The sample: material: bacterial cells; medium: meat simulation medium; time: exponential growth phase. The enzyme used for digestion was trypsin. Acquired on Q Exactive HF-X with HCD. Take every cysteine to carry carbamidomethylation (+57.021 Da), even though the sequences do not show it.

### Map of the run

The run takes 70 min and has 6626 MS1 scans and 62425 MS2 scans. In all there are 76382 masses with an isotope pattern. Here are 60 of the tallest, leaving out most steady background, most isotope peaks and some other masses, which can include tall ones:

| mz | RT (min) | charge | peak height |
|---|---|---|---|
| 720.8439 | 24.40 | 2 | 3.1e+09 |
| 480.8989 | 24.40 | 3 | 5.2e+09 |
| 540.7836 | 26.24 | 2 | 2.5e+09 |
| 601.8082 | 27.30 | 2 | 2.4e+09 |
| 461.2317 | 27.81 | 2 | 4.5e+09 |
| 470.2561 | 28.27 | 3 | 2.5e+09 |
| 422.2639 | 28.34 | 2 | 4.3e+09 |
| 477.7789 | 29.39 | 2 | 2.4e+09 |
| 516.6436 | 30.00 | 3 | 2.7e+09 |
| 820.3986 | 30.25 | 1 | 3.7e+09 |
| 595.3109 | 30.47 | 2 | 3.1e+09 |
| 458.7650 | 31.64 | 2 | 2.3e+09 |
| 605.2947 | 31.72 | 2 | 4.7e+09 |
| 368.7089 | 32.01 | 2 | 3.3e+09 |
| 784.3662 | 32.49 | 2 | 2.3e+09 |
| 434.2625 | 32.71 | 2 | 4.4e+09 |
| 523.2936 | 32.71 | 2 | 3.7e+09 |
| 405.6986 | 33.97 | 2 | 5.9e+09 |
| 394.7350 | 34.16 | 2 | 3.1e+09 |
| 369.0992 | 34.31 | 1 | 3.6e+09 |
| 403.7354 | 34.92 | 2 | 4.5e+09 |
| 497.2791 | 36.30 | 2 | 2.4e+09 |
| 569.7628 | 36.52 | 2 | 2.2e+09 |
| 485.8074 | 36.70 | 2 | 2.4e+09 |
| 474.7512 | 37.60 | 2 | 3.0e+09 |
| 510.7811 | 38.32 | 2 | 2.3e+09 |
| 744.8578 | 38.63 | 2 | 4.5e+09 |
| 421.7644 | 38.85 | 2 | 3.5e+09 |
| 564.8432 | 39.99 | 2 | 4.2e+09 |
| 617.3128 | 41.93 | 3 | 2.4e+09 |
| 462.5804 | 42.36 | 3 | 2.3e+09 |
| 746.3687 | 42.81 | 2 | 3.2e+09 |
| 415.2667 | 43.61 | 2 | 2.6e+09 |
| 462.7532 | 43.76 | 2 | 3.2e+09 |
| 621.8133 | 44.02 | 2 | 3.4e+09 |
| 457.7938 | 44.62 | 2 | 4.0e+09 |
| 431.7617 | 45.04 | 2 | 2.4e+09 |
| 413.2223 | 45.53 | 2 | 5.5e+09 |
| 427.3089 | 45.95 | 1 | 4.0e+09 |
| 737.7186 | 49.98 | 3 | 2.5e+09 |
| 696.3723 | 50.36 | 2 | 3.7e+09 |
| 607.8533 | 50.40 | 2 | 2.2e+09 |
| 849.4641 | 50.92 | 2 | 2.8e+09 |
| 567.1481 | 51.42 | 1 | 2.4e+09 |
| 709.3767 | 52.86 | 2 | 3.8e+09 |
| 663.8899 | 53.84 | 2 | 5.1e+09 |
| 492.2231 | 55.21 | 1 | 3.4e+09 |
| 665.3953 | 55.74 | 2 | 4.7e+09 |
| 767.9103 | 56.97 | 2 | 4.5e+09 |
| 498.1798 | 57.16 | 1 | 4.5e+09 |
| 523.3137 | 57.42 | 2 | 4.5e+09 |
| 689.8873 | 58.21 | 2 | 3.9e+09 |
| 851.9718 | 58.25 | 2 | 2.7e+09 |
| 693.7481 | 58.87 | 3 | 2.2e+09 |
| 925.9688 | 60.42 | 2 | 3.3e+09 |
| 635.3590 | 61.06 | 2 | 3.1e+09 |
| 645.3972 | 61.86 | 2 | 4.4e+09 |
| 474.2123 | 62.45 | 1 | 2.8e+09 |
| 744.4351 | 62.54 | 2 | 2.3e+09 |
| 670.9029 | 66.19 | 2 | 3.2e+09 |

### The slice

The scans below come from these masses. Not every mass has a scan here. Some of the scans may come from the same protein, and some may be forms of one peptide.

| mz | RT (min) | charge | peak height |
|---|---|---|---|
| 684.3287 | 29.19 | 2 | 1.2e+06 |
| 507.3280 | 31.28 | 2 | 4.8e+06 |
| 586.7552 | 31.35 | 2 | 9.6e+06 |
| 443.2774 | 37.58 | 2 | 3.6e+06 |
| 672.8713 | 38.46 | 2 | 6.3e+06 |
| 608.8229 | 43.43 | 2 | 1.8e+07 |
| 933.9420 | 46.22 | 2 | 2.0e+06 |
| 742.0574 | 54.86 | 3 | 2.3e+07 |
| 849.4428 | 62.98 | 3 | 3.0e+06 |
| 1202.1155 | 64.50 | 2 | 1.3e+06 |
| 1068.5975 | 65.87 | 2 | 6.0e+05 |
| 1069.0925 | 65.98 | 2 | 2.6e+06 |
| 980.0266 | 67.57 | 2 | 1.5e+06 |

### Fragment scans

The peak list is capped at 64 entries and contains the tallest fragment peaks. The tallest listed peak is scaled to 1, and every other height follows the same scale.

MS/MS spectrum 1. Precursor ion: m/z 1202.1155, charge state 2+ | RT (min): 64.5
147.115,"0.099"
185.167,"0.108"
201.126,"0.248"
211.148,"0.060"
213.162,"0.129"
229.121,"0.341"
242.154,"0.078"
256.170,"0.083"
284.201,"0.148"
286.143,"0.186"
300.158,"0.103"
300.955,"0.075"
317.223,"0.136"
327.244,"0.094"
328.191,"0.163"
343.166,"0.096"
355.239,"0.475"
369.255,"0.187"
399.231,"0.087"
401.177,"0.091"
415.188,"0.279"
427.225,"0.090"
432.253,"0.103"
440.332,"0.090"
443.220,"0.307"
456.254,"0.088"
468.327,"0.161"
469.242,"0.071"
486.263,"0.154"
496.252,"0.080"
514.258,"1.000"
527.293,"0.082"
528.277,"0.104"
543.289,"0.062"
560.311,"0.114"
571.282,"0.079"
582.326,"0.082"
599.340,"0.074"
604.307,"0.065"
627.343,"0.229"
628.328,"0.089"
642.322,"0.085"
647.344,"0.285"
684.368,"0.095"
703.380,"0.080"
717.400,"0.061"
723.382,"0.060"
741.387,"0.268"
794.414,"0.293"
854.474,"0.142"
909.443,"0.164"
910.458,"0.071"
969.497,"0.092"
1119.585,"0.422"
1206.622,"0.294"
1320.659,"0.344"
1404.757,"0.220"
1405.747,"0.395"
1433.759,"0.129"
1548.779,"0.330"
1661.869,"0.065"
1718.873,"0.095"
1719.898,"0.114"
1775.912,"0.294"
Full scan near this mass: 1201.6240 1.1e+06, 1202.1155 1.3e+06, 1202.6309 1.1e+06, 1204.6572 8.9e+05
Candidate sequences: {"DIVDAIGGIDINSPLDFSQDGIK with an M+1 precursor": 0.90}
Matched peaks:
147.12: y1
317.22: y3
432.25: y4
560.31: y5
647.34: y6
794.41: y7
909.44: y8
1119.59: y10
1206.62: y11
1320.66: y12
1433.76: y13
1548.78: y14
1661.87: y15
1718.87: y16
1775.91: y17
229.12: b2
328.19: b3
443.22: b4
514.26: b5
627.34: b6
684.37: b7
741.39: b8
854.47: b9
969.50: b10
543.29: y5-NH3
496.25: b5-H2O
723.38: b8-H2O
201.13: a2
486.26: a5
185.17: int(IV-CO)
211.15: int(PL)
213.16: int(IV)
242.15: int(AIG)
286.14: int(VDA)
300.16: int(DAI)
343.17: int(DIN)
399.23: int(IVDA)
456.25: int(IDIN)

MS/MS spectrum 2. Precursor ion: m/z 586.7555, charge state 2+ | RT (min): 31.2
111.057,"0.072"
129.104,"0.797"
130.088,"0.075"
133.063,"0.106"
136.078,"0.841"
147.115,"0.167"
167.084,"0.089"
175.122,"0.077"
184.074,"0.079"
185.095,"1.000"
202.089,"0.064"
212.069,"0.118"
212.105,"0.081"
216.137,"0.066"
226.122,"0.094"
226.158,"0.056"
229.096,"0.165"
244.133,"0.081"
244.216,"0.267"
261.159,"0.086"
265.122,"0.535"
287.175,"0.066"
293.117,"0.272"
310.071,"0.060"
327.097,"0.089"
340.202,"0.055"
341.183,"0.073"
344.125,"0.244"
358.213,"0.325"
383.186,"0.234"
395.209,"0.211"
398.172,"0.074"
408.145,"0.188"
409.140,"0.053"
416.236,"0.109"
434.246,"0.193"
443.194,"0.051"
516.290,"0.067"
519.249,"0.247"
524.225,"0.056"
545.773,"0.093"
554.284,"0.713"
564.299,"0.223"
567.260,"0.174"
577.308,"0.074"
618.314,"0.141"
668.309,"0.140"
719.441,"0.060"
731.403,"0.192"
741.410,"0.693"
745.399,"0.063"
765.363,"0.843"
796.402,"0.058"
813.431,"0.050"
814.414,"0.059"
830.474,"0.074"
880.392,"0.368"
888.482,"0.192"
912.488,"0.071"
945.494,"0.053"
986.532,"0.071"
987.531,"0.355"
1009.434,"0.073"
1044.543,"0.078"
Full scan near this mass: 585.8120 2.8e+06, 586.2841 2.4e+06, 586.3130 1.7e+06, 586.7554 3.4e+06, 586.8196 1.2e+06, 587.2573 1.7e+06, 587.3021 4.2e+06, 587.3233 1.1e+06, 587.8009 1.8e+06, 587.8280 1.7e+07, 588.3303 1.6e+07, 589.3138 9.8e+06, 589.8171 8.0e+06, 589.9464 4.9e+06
Candidate sequences: {"YEDPTGDYGR": 0.99}
Matched peaks:
175.12: y1
395.21: y3
567.26: y5
668.31: y6
765.36: y7
383.19: y7(2+)
880.39: y8
1009.43: y9
293.12: b2
408.15: b3
265.12: a2
136.08: immonium Y
Probable second peptide in the scan: NNDVLVKEEN, 2+, precursor 587.30. Ions: y1 133.06, b2 229.10, b3 344.13, b4 443.19, y4 519.25, y5 618.31, y6 731.40, y7 830.47, b8 912.49

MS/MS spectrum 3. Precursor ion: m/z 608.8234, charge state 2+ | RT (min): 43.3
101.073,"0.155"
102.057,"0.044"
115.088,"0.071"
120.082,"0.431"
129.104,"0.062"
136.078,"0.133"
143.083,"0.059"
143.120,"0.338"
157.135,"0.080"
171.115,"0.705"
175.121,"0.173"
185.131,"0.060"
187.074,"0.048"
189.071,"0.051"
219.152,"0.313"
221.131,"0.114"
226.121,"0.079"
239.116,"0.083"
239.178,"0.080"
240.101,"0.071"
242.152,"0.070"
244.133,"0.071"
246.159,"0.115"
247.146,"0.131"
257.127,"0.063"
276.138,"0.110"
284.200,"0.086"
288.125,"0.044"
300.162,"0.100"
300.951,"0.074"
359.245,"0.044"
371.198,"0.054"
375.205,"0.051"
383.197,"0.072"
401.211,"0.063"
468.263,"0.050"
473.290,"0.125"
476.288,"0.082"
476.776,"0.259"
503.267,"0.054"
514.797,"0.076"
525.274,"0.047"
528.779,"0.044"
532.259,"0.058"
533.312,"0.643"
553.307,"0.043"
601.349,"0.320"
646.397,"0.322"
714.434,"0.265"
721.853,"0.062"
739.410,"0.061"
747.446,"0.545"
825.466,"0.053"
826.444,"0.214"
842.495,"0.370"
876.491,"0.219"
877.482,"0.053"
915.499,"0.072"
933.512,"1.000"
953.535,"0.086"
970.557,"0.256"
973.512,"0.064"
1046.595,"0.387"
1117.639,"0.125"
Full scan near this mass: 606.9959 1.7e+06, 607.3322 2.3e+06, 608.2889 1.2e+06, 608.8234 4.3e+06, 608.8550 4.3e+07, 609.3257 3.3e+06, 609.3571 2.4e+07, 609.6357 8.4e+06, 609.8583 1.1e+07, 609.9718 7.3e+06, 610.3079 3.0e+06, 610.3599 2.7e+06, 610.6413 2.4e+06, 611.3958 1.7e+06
Candidate sequences: {"AATFSTLTNYK": 0.90}
Matched peaks:
525.27: y4
739.41: y6
826.44: y7
973.51: y8
143.08: b2
244.13: b3
129.10: y1-H2O
528.78: y9-H2O(2+)
226.12: b3-H2O
115.09: a2
120.08: immonium F
136.08: immonium Y
Probable second peptide in the scan: VALGETIGTTVR, 2+, precursor 608.86. Ions: b2 171.12, y1 175.12, b3 284.20, y4 476.29, y5 533.31, y6 646.40, y7 747.45, y8 876.49, y9 933.51, y10 1046.60, y11 1117.64

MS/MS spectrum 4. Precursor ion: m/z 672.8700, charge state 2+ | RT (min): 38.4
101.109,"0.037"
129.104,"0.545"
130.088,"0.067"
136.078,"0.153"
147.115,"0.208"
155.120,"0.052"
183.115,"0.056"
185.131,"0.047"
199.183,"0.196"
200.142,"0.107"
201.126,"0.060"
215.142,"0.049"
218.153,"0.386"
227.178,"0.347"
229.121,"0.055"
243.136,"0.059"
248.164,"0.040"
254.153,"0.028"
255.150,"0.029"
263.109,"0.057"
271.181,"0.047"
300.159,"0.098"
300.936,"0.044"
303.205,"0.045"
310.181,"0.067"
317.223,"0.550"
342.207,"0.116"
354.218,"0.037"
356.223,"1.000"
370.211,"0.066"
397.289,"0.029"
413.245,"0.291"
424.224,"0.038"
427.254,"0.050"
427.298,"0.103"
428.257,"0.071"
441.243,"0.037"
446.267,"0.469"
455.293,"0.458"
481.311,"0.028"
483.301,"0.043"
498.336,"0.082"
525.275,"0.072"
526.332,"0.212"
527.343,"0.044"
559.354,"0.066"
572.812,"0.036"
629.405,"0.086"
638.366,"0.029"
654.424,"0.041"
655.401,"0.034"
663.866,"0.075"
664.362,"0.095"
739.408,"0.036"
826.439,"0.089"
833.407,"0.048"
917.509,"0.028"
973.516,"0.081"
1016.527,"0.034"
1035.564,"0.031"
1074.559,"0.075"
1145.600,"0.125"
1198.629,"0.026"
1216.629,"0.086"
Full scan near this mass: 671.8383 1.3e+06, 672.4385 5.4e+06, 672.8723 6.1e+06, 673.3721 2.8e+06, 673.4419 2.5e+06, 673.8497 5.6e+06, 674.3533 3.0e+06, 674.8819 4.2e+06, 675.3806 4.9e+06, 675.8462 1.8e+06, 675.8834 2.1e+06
Against scan 3, this peptide measures about 128.09 Da heavier. Shared peaks include scan 3's y4, y6, y7 and y8. Moved by the same mass: scan 3's b2 to 271.18 (b3 here).
Candidate sequences: {"KAATFSTLTNYK": 0.99}
Matched peaks:
147.12: y1
310.18: y2
424.22: y3
525.28: y4
638.37: y5
739.41: y6
370.21: y6(2+)
826.44: y7
973.52: y8
1074.56: y9
1145.60: y10
1216.63: y11
200.14: b2
271.18: b3
1035.56: b10
1198.63: b11
129.10: y1-H2O
130.09: y1-NH3
183.12: b2-NH3
254.15: b3-NH3
354.22: b4-H2O
101.11: a1
663.87: precursor-H2O(2+)
664.36: precursor-NH3(2+)
136.08: immonium Y

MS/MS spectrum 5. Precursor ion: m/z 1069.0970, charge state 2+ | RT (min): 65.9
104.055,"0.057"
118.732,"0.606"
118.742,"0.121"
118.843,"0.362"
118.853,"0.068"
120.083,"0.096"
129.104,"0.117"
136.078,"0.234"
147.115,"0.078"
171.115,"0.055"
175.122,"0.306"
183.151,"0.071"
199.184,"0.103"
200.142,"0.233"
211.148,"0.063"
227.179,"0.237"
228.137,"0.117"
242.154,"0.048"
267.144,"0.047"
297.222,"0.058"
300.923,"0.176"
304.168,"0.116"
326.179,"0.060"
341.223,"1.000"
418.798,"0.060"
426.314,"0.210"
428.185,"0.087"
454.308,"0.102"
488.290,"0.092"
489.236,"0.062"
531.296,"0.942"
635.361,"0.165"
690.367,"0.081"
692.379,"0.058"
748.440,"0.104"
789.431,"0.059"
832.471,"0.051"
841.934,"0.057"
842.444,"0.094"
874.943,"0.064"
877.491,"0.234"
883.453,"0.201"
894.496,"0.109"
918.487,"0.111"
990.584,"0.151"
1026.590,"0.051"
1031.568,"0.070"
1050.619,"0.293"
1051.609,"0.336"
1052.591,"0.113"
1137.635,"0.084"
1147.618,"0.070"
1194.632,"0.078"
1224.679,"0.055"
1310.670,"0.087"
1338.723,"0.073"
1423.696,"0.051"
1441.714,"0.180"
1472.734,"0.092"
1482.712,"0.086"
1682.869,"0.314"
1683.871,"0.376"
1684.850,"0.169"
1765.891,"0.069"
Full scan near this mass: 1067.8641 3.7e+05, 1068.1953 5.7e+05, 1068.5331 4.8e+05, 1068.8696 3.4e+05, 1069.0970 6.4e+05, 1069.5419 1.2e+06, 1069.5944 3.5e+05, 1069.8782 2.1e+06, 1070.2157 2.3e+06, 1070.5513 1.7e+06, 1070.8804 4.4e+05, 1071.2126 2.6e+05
Candidate sequences: {"LLNIPIDYYIEVNMQGIK with an M+1 precursor": 0.99}
Matched peaks:
147.12: y1
690.37: y6
789.43: y7
918.49: y8
1031.57: y9
1194.63: y10
1472.73: y12
1682.87: y14
841.93: y14(2+)
227.18: b2
341.22: b3
454.31: b4
129.10: y1-H2O
199.18: a2
426.31: a4
104.06: immonium M
136.08: immonium Y
1683.87: y14 13C

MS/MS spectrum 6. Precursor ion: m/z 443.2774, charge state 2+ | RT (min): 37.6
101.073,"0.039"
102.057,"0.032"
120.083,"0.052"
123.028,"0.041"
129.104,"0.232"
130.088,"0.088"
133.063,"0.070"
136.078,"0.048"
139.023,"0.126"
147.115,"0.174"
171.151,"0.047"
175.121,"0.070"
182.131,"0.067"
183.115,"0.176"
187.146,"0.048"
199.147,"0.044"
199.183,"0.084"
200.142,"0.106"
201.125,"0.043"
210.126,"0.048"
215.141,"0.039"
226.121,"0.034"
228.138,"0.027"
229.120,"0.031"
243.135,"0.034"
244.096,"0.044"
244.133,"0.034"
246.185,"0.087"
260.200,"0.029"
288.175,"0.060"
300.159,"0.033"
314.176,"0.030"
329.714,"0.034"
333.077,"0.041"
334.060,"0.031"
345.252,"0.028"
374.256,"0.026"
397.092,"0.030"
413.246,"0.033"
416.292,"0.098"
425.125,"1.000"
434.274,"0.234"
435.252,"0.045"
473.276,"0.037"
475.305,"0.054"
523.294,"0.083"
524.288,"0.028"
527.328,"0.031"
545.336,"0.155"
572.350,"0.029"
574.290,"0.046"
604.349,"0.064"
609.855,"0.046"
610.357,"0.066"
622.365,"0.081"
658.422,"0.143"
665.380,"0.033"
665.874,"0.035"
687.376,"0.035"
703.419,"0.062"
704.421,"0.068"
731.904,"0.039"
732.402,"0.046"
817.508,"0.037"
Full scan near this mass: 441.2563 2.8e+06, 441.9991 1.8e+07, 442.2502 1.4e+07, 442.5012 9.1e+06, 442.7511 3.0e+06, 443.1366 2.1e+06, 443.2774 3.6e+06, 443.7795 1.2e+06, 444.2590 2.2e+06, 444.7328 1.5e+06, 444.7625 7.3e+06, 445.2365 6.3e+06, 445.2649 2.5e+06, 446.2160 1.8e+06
Candidate sequences: {"QVIEAVVK": 0.90}
Matched peaks:
147.12: y1
246.19: y2
345.25: y3
416.29: y4
545.34: y5
658.42: y6
329.71: y6(2+)
228.14: b2
129.10: y1-H2O
130.09: y1-NH3
527.33: y5-H2O
210.13: b2-H2O
523.29: b5-H2O
622.37: b6-H2O
101.07: a1
200.14: a2
434.27: precursor-H2O(2+)
300.16: int(EAV)
314.18: int(IEA)
413.25: int(VIEA)
102.06: immonium E

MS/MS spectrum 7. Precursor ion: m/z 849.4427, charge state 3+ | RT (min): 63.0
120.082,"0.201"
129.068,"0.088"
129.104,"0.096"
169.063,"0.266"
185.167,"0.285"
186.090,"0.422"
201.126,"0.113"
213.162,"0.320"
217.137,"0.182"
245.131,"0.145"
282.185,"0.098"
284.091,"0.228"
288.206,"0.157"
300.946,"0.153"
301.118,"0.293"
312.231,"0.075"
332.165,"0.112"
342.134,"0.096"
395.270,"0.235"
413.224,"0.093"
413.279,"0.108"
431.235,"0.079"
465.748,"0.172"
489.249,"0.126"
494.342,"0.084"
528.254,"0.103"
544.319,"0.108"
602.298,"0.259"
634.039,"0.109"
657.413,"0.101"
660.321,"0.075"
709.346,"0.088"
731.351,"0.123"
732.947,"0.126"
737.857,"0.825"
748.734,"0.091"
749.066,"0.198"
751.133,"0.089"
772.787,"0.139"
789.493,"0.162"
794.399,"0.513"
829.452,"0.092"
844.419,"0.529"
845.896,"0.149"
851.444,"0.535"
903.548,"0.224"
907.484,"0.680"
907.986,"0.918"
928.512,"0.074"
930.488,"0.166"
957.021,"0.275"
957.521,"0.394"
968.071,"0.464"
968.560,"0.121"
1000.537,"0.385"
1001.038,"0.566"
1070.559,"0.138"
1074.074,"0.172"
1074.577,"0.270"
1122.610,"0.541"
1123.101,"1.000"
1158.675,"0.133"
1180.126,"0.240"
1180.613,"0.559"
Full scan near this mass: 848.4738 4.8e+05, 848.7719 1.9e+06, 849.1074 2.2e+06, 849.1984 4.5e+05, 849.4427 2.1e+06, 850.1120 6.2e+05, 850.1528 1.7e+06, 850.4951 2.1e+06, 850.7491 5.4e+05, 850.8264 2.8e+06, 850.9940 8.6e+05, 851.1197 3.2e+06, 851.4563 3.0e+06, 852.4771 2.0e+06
Candidate sequences: {"GQDPFSVLLLGVDTGDLGRDEQGR with an M+2 precursor": 0.99}
Matched peaks:
489.25: y4
930.49: y8
465.75: y8(2+)
602.30: y11(2+)
709.35: y13(2+)
737.86: y14(2+)
794.40: y15(2+)
907.48: y17(2+)
957.02: y18(2+)
1000.54: y19(2+)
1074.07: y20(2+)
748.73: y21(3+)
186.09: b2
301.12: b3
731.35: b7
957.52: b9
169.06: b2-NH3
284.09: b3-NH3
332.17: int(PFS)
413.28: int(SVLL)
431.24: int(PFSV)
544.32: int(PFSVL)
120.08: immonium F
749.07: y21(3+) 13C
907.99: y17(2+) 13C
1001.04: y19(2+) 13C
1074.58: y20(2+) 13C

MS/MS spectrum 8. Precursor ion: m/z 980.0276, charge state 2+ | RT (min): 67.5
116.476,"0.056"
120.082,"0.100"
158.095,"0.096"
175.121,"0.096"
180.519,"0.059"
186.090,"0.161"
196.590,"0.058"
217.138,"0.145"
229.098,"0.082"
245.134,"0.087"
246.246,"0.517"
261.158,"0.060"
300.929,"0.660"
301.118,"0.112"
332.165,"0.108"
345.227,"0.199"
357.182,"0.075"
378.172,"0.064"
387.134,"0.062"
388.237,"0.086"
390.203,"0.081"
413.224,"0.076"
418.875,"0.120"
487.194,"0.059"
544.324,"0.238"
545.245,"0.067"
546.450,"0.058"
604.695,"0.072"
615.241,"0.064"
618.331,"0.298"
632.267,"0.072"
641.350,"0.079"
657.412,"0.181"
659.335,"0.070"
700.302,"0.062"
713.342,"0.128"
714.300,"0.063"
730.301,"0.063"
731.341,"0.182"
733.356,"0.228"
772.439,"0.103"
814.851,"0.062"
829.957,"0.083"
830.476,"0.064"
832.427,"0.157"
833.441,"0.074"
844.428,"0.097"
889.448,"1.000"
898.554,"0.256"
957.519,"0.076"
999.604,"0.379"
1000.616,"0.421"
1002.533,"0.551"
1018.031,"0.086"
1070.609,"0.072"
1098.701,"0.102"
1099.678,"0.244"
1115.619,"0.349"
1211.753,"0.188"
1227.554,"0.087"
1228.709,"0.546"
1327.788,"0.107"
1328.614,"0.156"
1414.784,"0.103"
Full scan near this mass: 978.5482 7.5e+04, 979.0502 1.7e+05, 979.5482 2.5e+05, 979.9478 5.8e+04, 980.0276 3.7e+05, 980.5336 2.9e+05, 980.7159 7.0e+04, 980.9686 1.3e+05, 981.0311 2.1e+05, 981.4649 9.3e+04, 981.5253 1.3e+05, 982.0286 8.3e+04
Candidate sequences: {"GQDPFSVLLLGVDTGDLGR": 0.99}
Matched peaks:
175.12: y1
345.23: y3
618.33: y6
733.36: y7
832.43: y8
889.45: y9
1002.53: y10
1115.62: y11
1228.71: y12
1327.79: y13
1414.78: y14
829.96: y16(2+)
186.09: b2
301.12: b3
545.25: b5
632.27: b6
731.34: b7
844.43: b8
957.52: b9
1070.61: b10
772.44: y15-H2O(2+)
615.24: b6-NH3
713.34: b7-H2O
714.30: b7-NH3
158.10: a2
217.14: int(PF-CO)
245.13: int(PF)
332.17: int(PFS)
544.32: int(PFSVL)
120.08: immonium F

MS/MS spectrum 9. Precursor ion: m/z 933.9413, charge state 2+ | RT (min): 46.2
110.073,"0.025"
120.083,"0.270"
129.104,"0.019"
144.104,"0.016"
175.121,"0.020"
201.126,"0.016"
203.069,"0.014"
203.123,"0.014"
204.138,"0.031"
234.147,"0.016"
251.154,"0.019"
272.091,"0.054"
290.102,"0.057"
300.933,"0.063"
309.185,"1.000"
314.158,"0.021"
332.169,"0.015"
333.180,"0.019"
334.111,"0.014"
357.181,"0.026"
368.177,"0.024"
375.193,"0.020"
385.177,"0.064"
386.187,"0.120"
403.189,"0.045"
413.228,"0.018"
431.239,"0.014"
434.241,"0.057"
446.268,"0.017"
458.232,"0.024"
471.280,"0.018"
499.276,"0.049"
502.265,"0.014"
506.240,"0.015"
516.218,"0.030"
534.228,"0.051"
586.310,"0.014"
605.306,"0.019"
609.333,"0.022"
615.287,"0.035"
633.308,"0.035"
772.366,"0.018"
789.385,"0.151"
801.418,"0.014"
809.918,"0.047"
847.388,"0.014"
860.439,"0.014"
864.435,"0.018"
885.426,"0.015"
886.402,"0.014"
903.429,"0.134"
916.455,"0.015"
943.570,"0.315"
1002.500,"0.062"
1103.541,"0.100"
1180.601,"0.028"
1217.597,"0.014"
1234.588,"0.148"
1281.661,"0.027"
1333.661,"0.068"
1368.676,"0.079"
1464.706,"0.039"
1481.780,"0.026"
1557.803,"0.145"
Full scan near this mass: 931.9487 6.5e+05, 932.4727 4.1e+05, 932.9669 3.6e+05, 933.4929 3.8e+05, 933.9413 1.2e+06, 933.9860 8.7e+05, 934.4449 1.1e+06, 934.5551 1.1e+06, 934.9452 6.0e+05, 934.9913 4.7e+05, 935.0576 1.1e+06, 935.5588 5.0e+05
Candidate sequences: {"SDSIMVMTVNPNTNESK": 0.99}
Matched peaks:
234.15: y2
789.39: y7
903.43: y8
1002.50: y9
1103.54: y10
1234.59: y11
1333.66: y12
1464.71: y13
203.07: b2
290.10: b3
403.19: b4
534.23: b5
129.10: y1-H2O
885.43: y8-H2O
886.40: y8-NH3
272.09: b3-H2O
385.18: b4-H2O
516.22: b5-H2O
615.29: b6-H2O
847.39: b8-H2O
375.19: a4
314.16: int(SIM-H2O)
332.17: int(SIM)
431.24: int(SIMV)

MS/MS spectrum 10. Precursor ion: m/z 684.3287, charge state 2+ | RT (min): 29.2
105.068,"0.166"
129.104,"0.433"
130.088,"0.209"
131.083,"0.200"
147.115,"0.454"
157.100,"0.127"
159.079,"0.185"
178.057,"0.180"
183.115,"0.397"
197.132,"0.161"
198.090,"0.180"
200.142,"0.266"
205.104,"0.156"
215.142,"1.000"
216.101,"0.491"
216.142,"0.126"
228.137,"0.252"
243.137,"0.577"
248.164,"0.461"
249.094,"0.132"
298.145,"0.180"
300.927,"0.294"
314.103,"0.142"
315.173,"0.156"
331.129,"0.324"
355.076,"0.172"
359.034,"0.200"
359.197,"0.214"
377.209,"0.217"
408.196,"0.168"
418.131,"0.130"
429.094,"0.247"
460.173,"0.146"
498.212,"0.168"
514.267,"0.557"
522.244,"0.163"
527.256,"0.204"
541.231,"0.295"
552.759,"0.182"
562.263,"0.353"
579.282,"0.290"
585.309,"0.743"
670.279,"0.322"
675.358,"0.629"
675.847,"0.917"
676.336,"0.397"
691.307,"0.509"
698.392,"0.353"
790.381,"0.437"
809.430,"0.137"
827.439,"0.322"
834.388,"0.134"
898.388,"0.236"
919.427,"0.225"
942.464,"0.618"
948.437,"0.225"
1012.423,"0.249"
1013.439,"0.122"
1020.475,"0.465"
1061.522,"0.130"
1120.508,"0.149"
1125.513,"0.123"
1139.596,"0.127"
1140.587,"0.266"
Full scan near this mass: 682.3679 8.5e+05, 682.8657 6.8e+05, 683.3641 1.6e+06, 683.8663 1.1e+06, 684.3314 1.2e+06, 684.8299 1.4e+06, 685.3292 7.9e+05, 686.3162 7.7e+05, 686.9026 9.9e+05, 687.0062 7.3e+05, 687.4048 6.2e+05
Candidate sequences: {"EILNTM[Oxidation]QNNM[Oxidation]K": 0.99}
Matched peaks:
147.12: y1
408.20: y3
522.24: y4
898.39: y7
1012.42: y8
1125.51: y9
243.14: b2
129.10: y1-H2O
130.09: y1-NH3
834.39: y7-CH4SO
948.44: y8-CH4SO
498.21: y8-NH3(2+)
1061.52: y9-CH4SO
215.14: a2

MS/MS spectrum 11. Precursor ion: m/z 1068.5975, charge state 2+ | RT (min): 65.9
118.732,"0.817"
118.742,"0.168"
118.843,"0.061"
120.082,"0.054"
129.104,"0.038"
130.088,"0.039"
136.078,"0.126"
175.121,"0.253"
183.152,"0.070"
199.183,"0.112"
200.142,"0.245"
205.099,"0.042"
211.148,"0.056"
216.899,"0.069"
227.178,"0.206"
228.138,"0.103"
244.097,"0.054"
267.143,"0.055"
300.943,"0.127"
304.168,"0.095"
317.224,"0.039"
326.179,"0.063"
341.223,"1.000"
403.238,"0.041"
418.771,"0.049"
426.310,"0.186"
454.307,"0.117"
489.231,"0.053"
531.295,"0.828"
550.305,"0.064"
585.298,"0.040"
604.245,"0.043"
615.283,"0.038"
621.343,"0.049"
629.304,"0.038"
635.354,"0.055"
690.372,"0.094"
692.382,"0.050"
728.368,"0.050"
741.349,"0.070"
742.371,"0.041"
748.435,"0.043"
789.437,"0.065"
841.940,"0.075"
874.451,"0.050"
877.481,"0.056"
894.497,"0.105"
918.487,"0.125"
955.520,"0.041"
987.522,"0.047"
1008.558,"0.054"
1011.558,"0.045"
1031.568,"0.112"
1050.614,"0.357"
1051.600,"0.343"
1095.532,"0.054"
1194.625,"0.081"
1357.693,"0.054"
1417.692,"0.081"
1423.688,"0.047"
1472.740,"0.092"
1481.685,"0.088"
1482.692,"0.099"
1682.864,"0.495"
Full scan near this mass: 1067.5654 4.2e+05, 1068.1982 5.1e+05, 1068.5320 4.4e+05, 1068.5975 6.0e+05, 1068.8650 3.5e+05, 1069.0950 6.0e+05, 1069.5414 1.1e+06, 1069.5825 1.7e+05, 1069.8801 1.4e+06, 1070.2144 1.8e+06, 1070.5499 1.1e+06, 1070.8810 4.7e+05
Candidate sequences: {"LLNIPIDYYIEVNMQGIK": 0.90}
Matched peaks:
317.22: y3
690.37: y6
789.44: y7
918.49: y8
1031.57: y9
1194.63: y10
1357.69: y11
1472.74: y12
1682.86: y14
841.94: y14(2+)
227.18: b2
341.22: b3
454.31: b4
129.10: y1-H2O
130.09: y1-NH3
199.18: a2
426.31: a4
136.08: immonium Y

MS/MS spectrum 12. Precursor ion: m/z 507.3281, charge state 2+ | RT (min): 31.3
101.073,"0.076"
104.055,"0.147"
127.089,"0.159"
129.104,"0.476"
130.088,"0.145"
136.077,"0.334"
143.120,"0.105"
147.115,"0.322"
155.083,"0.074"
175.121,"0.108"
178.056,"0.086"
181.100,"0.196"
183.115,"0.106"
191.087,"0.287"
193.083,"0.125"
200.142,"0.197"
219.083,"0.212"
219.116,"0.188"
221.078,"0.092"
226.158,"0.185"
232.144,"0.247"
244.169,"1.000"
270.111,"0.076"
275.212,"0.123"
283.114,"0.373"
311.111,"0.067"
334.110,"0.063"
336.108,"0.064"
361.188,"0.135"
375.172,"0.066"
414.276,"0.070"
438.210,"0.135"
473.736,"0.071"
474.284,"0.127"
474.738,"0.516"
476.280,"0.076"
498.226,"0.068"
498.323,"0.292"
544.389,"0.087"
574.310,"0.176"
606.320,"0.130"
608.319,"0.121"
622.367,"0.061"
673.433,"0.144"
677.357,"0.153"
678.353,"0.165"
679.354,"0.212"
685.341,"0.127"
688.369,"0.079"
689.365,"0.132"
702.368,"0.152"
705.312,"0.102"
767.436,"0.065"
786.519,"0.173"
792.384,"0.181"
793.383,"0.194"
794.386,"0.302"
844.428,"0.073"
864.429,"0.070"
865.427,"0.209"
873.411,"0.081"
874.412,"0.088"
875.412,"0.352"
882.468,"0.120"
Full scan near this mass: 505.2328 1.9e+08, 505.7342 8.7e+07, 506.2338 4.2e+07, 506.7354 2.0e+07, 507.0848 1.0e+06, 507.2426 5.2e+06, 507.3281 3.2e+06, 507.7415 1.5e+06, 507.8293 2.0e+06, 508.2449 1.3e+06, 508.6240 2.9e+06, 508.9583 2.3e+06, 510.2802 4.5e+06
Relative to scan 6, this peptide measures about 128.10 Da heavier. The peaks in common include scan 6's y1. Moved by the same mass: that scan's y4 to 544.39 (y5 here), y5 to 673.43 (y6 here), y6 to 786.52 (y7 here).
Candidate sequences: {"QVIEAVVKK": 0.90}
Matched peaks:
147.12: y1
275.21: y2
544.39: y5
673.43: y6
786.52: y7
129.10: y1-H2O
130.09: y1-NH3
622.37: b6-H2O
101.07: a1
200.14: a2
498.32: precursor-H2O(2+)

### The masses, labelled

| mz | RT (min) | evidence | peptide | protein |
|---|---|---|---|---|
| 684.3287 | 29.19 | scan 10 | EILNTM[Oxidation]QNNM[Oxidation]K | LCP family protein (A0AAW9K4K3) |
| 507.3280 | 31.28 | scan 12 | QVIEAVVKK | LCP family protein (A0AAW9K4K3) |
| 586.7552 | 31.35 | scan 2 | YEDPTGDYGR | LCP family protein (A0AAW9K4K3) |
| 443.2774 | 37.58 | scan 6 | QVIEAVVK | LCP family protein (A0AAW9K4K3) |
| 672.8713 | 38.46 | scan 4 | KAATFSTLTNYK | LCP family protein (A0AAW9K4K3) |
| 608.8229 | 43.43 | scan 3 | AATFSTLTNYK | LCP family protein (A0AAW9K4K3) |
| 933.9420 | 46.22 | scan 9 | SDSIMVMTVNPNTNESK | LCP family protein (A0AAW9K4K3) |
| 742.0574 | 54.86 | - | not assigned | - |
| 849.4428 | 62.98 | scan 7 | GQDPFSVLLLGVDTGDLGRDEQGR with an M+2 precursor | LCP family protein (A0AAW9K4K3) |
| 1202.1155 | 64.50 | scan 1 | DIVDAIGGIDINSPLDFSQDGIK with an M+1 precursor | LCP family protein (A0AAW9K4K3) |
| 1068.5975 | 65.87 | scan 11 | LLNIPIDYYIEVNMQGIK | LCP family protein (A0AAW9K4K3) |
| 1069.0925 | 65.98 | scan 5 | LLNIPIDYYIEVNMQGIK with an M+1 precursor | LCP family protein (A0AAW9K4K3) |
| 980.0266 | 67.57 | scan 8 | GQDPFSVLLLGVDTGDLGR | LCP family protein (A0AAW9K4K3) |

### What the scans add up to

- Scans 1, 2, 3, 4, 5, 6, 7, 8, 9, 10, 11 and 12: 11 peptides of LCP family protein (RAK27_08150, A0AAW9K4K3). These scans cover residues 60-100, 140-180, 201-210 and 216-246 of its 307 residues.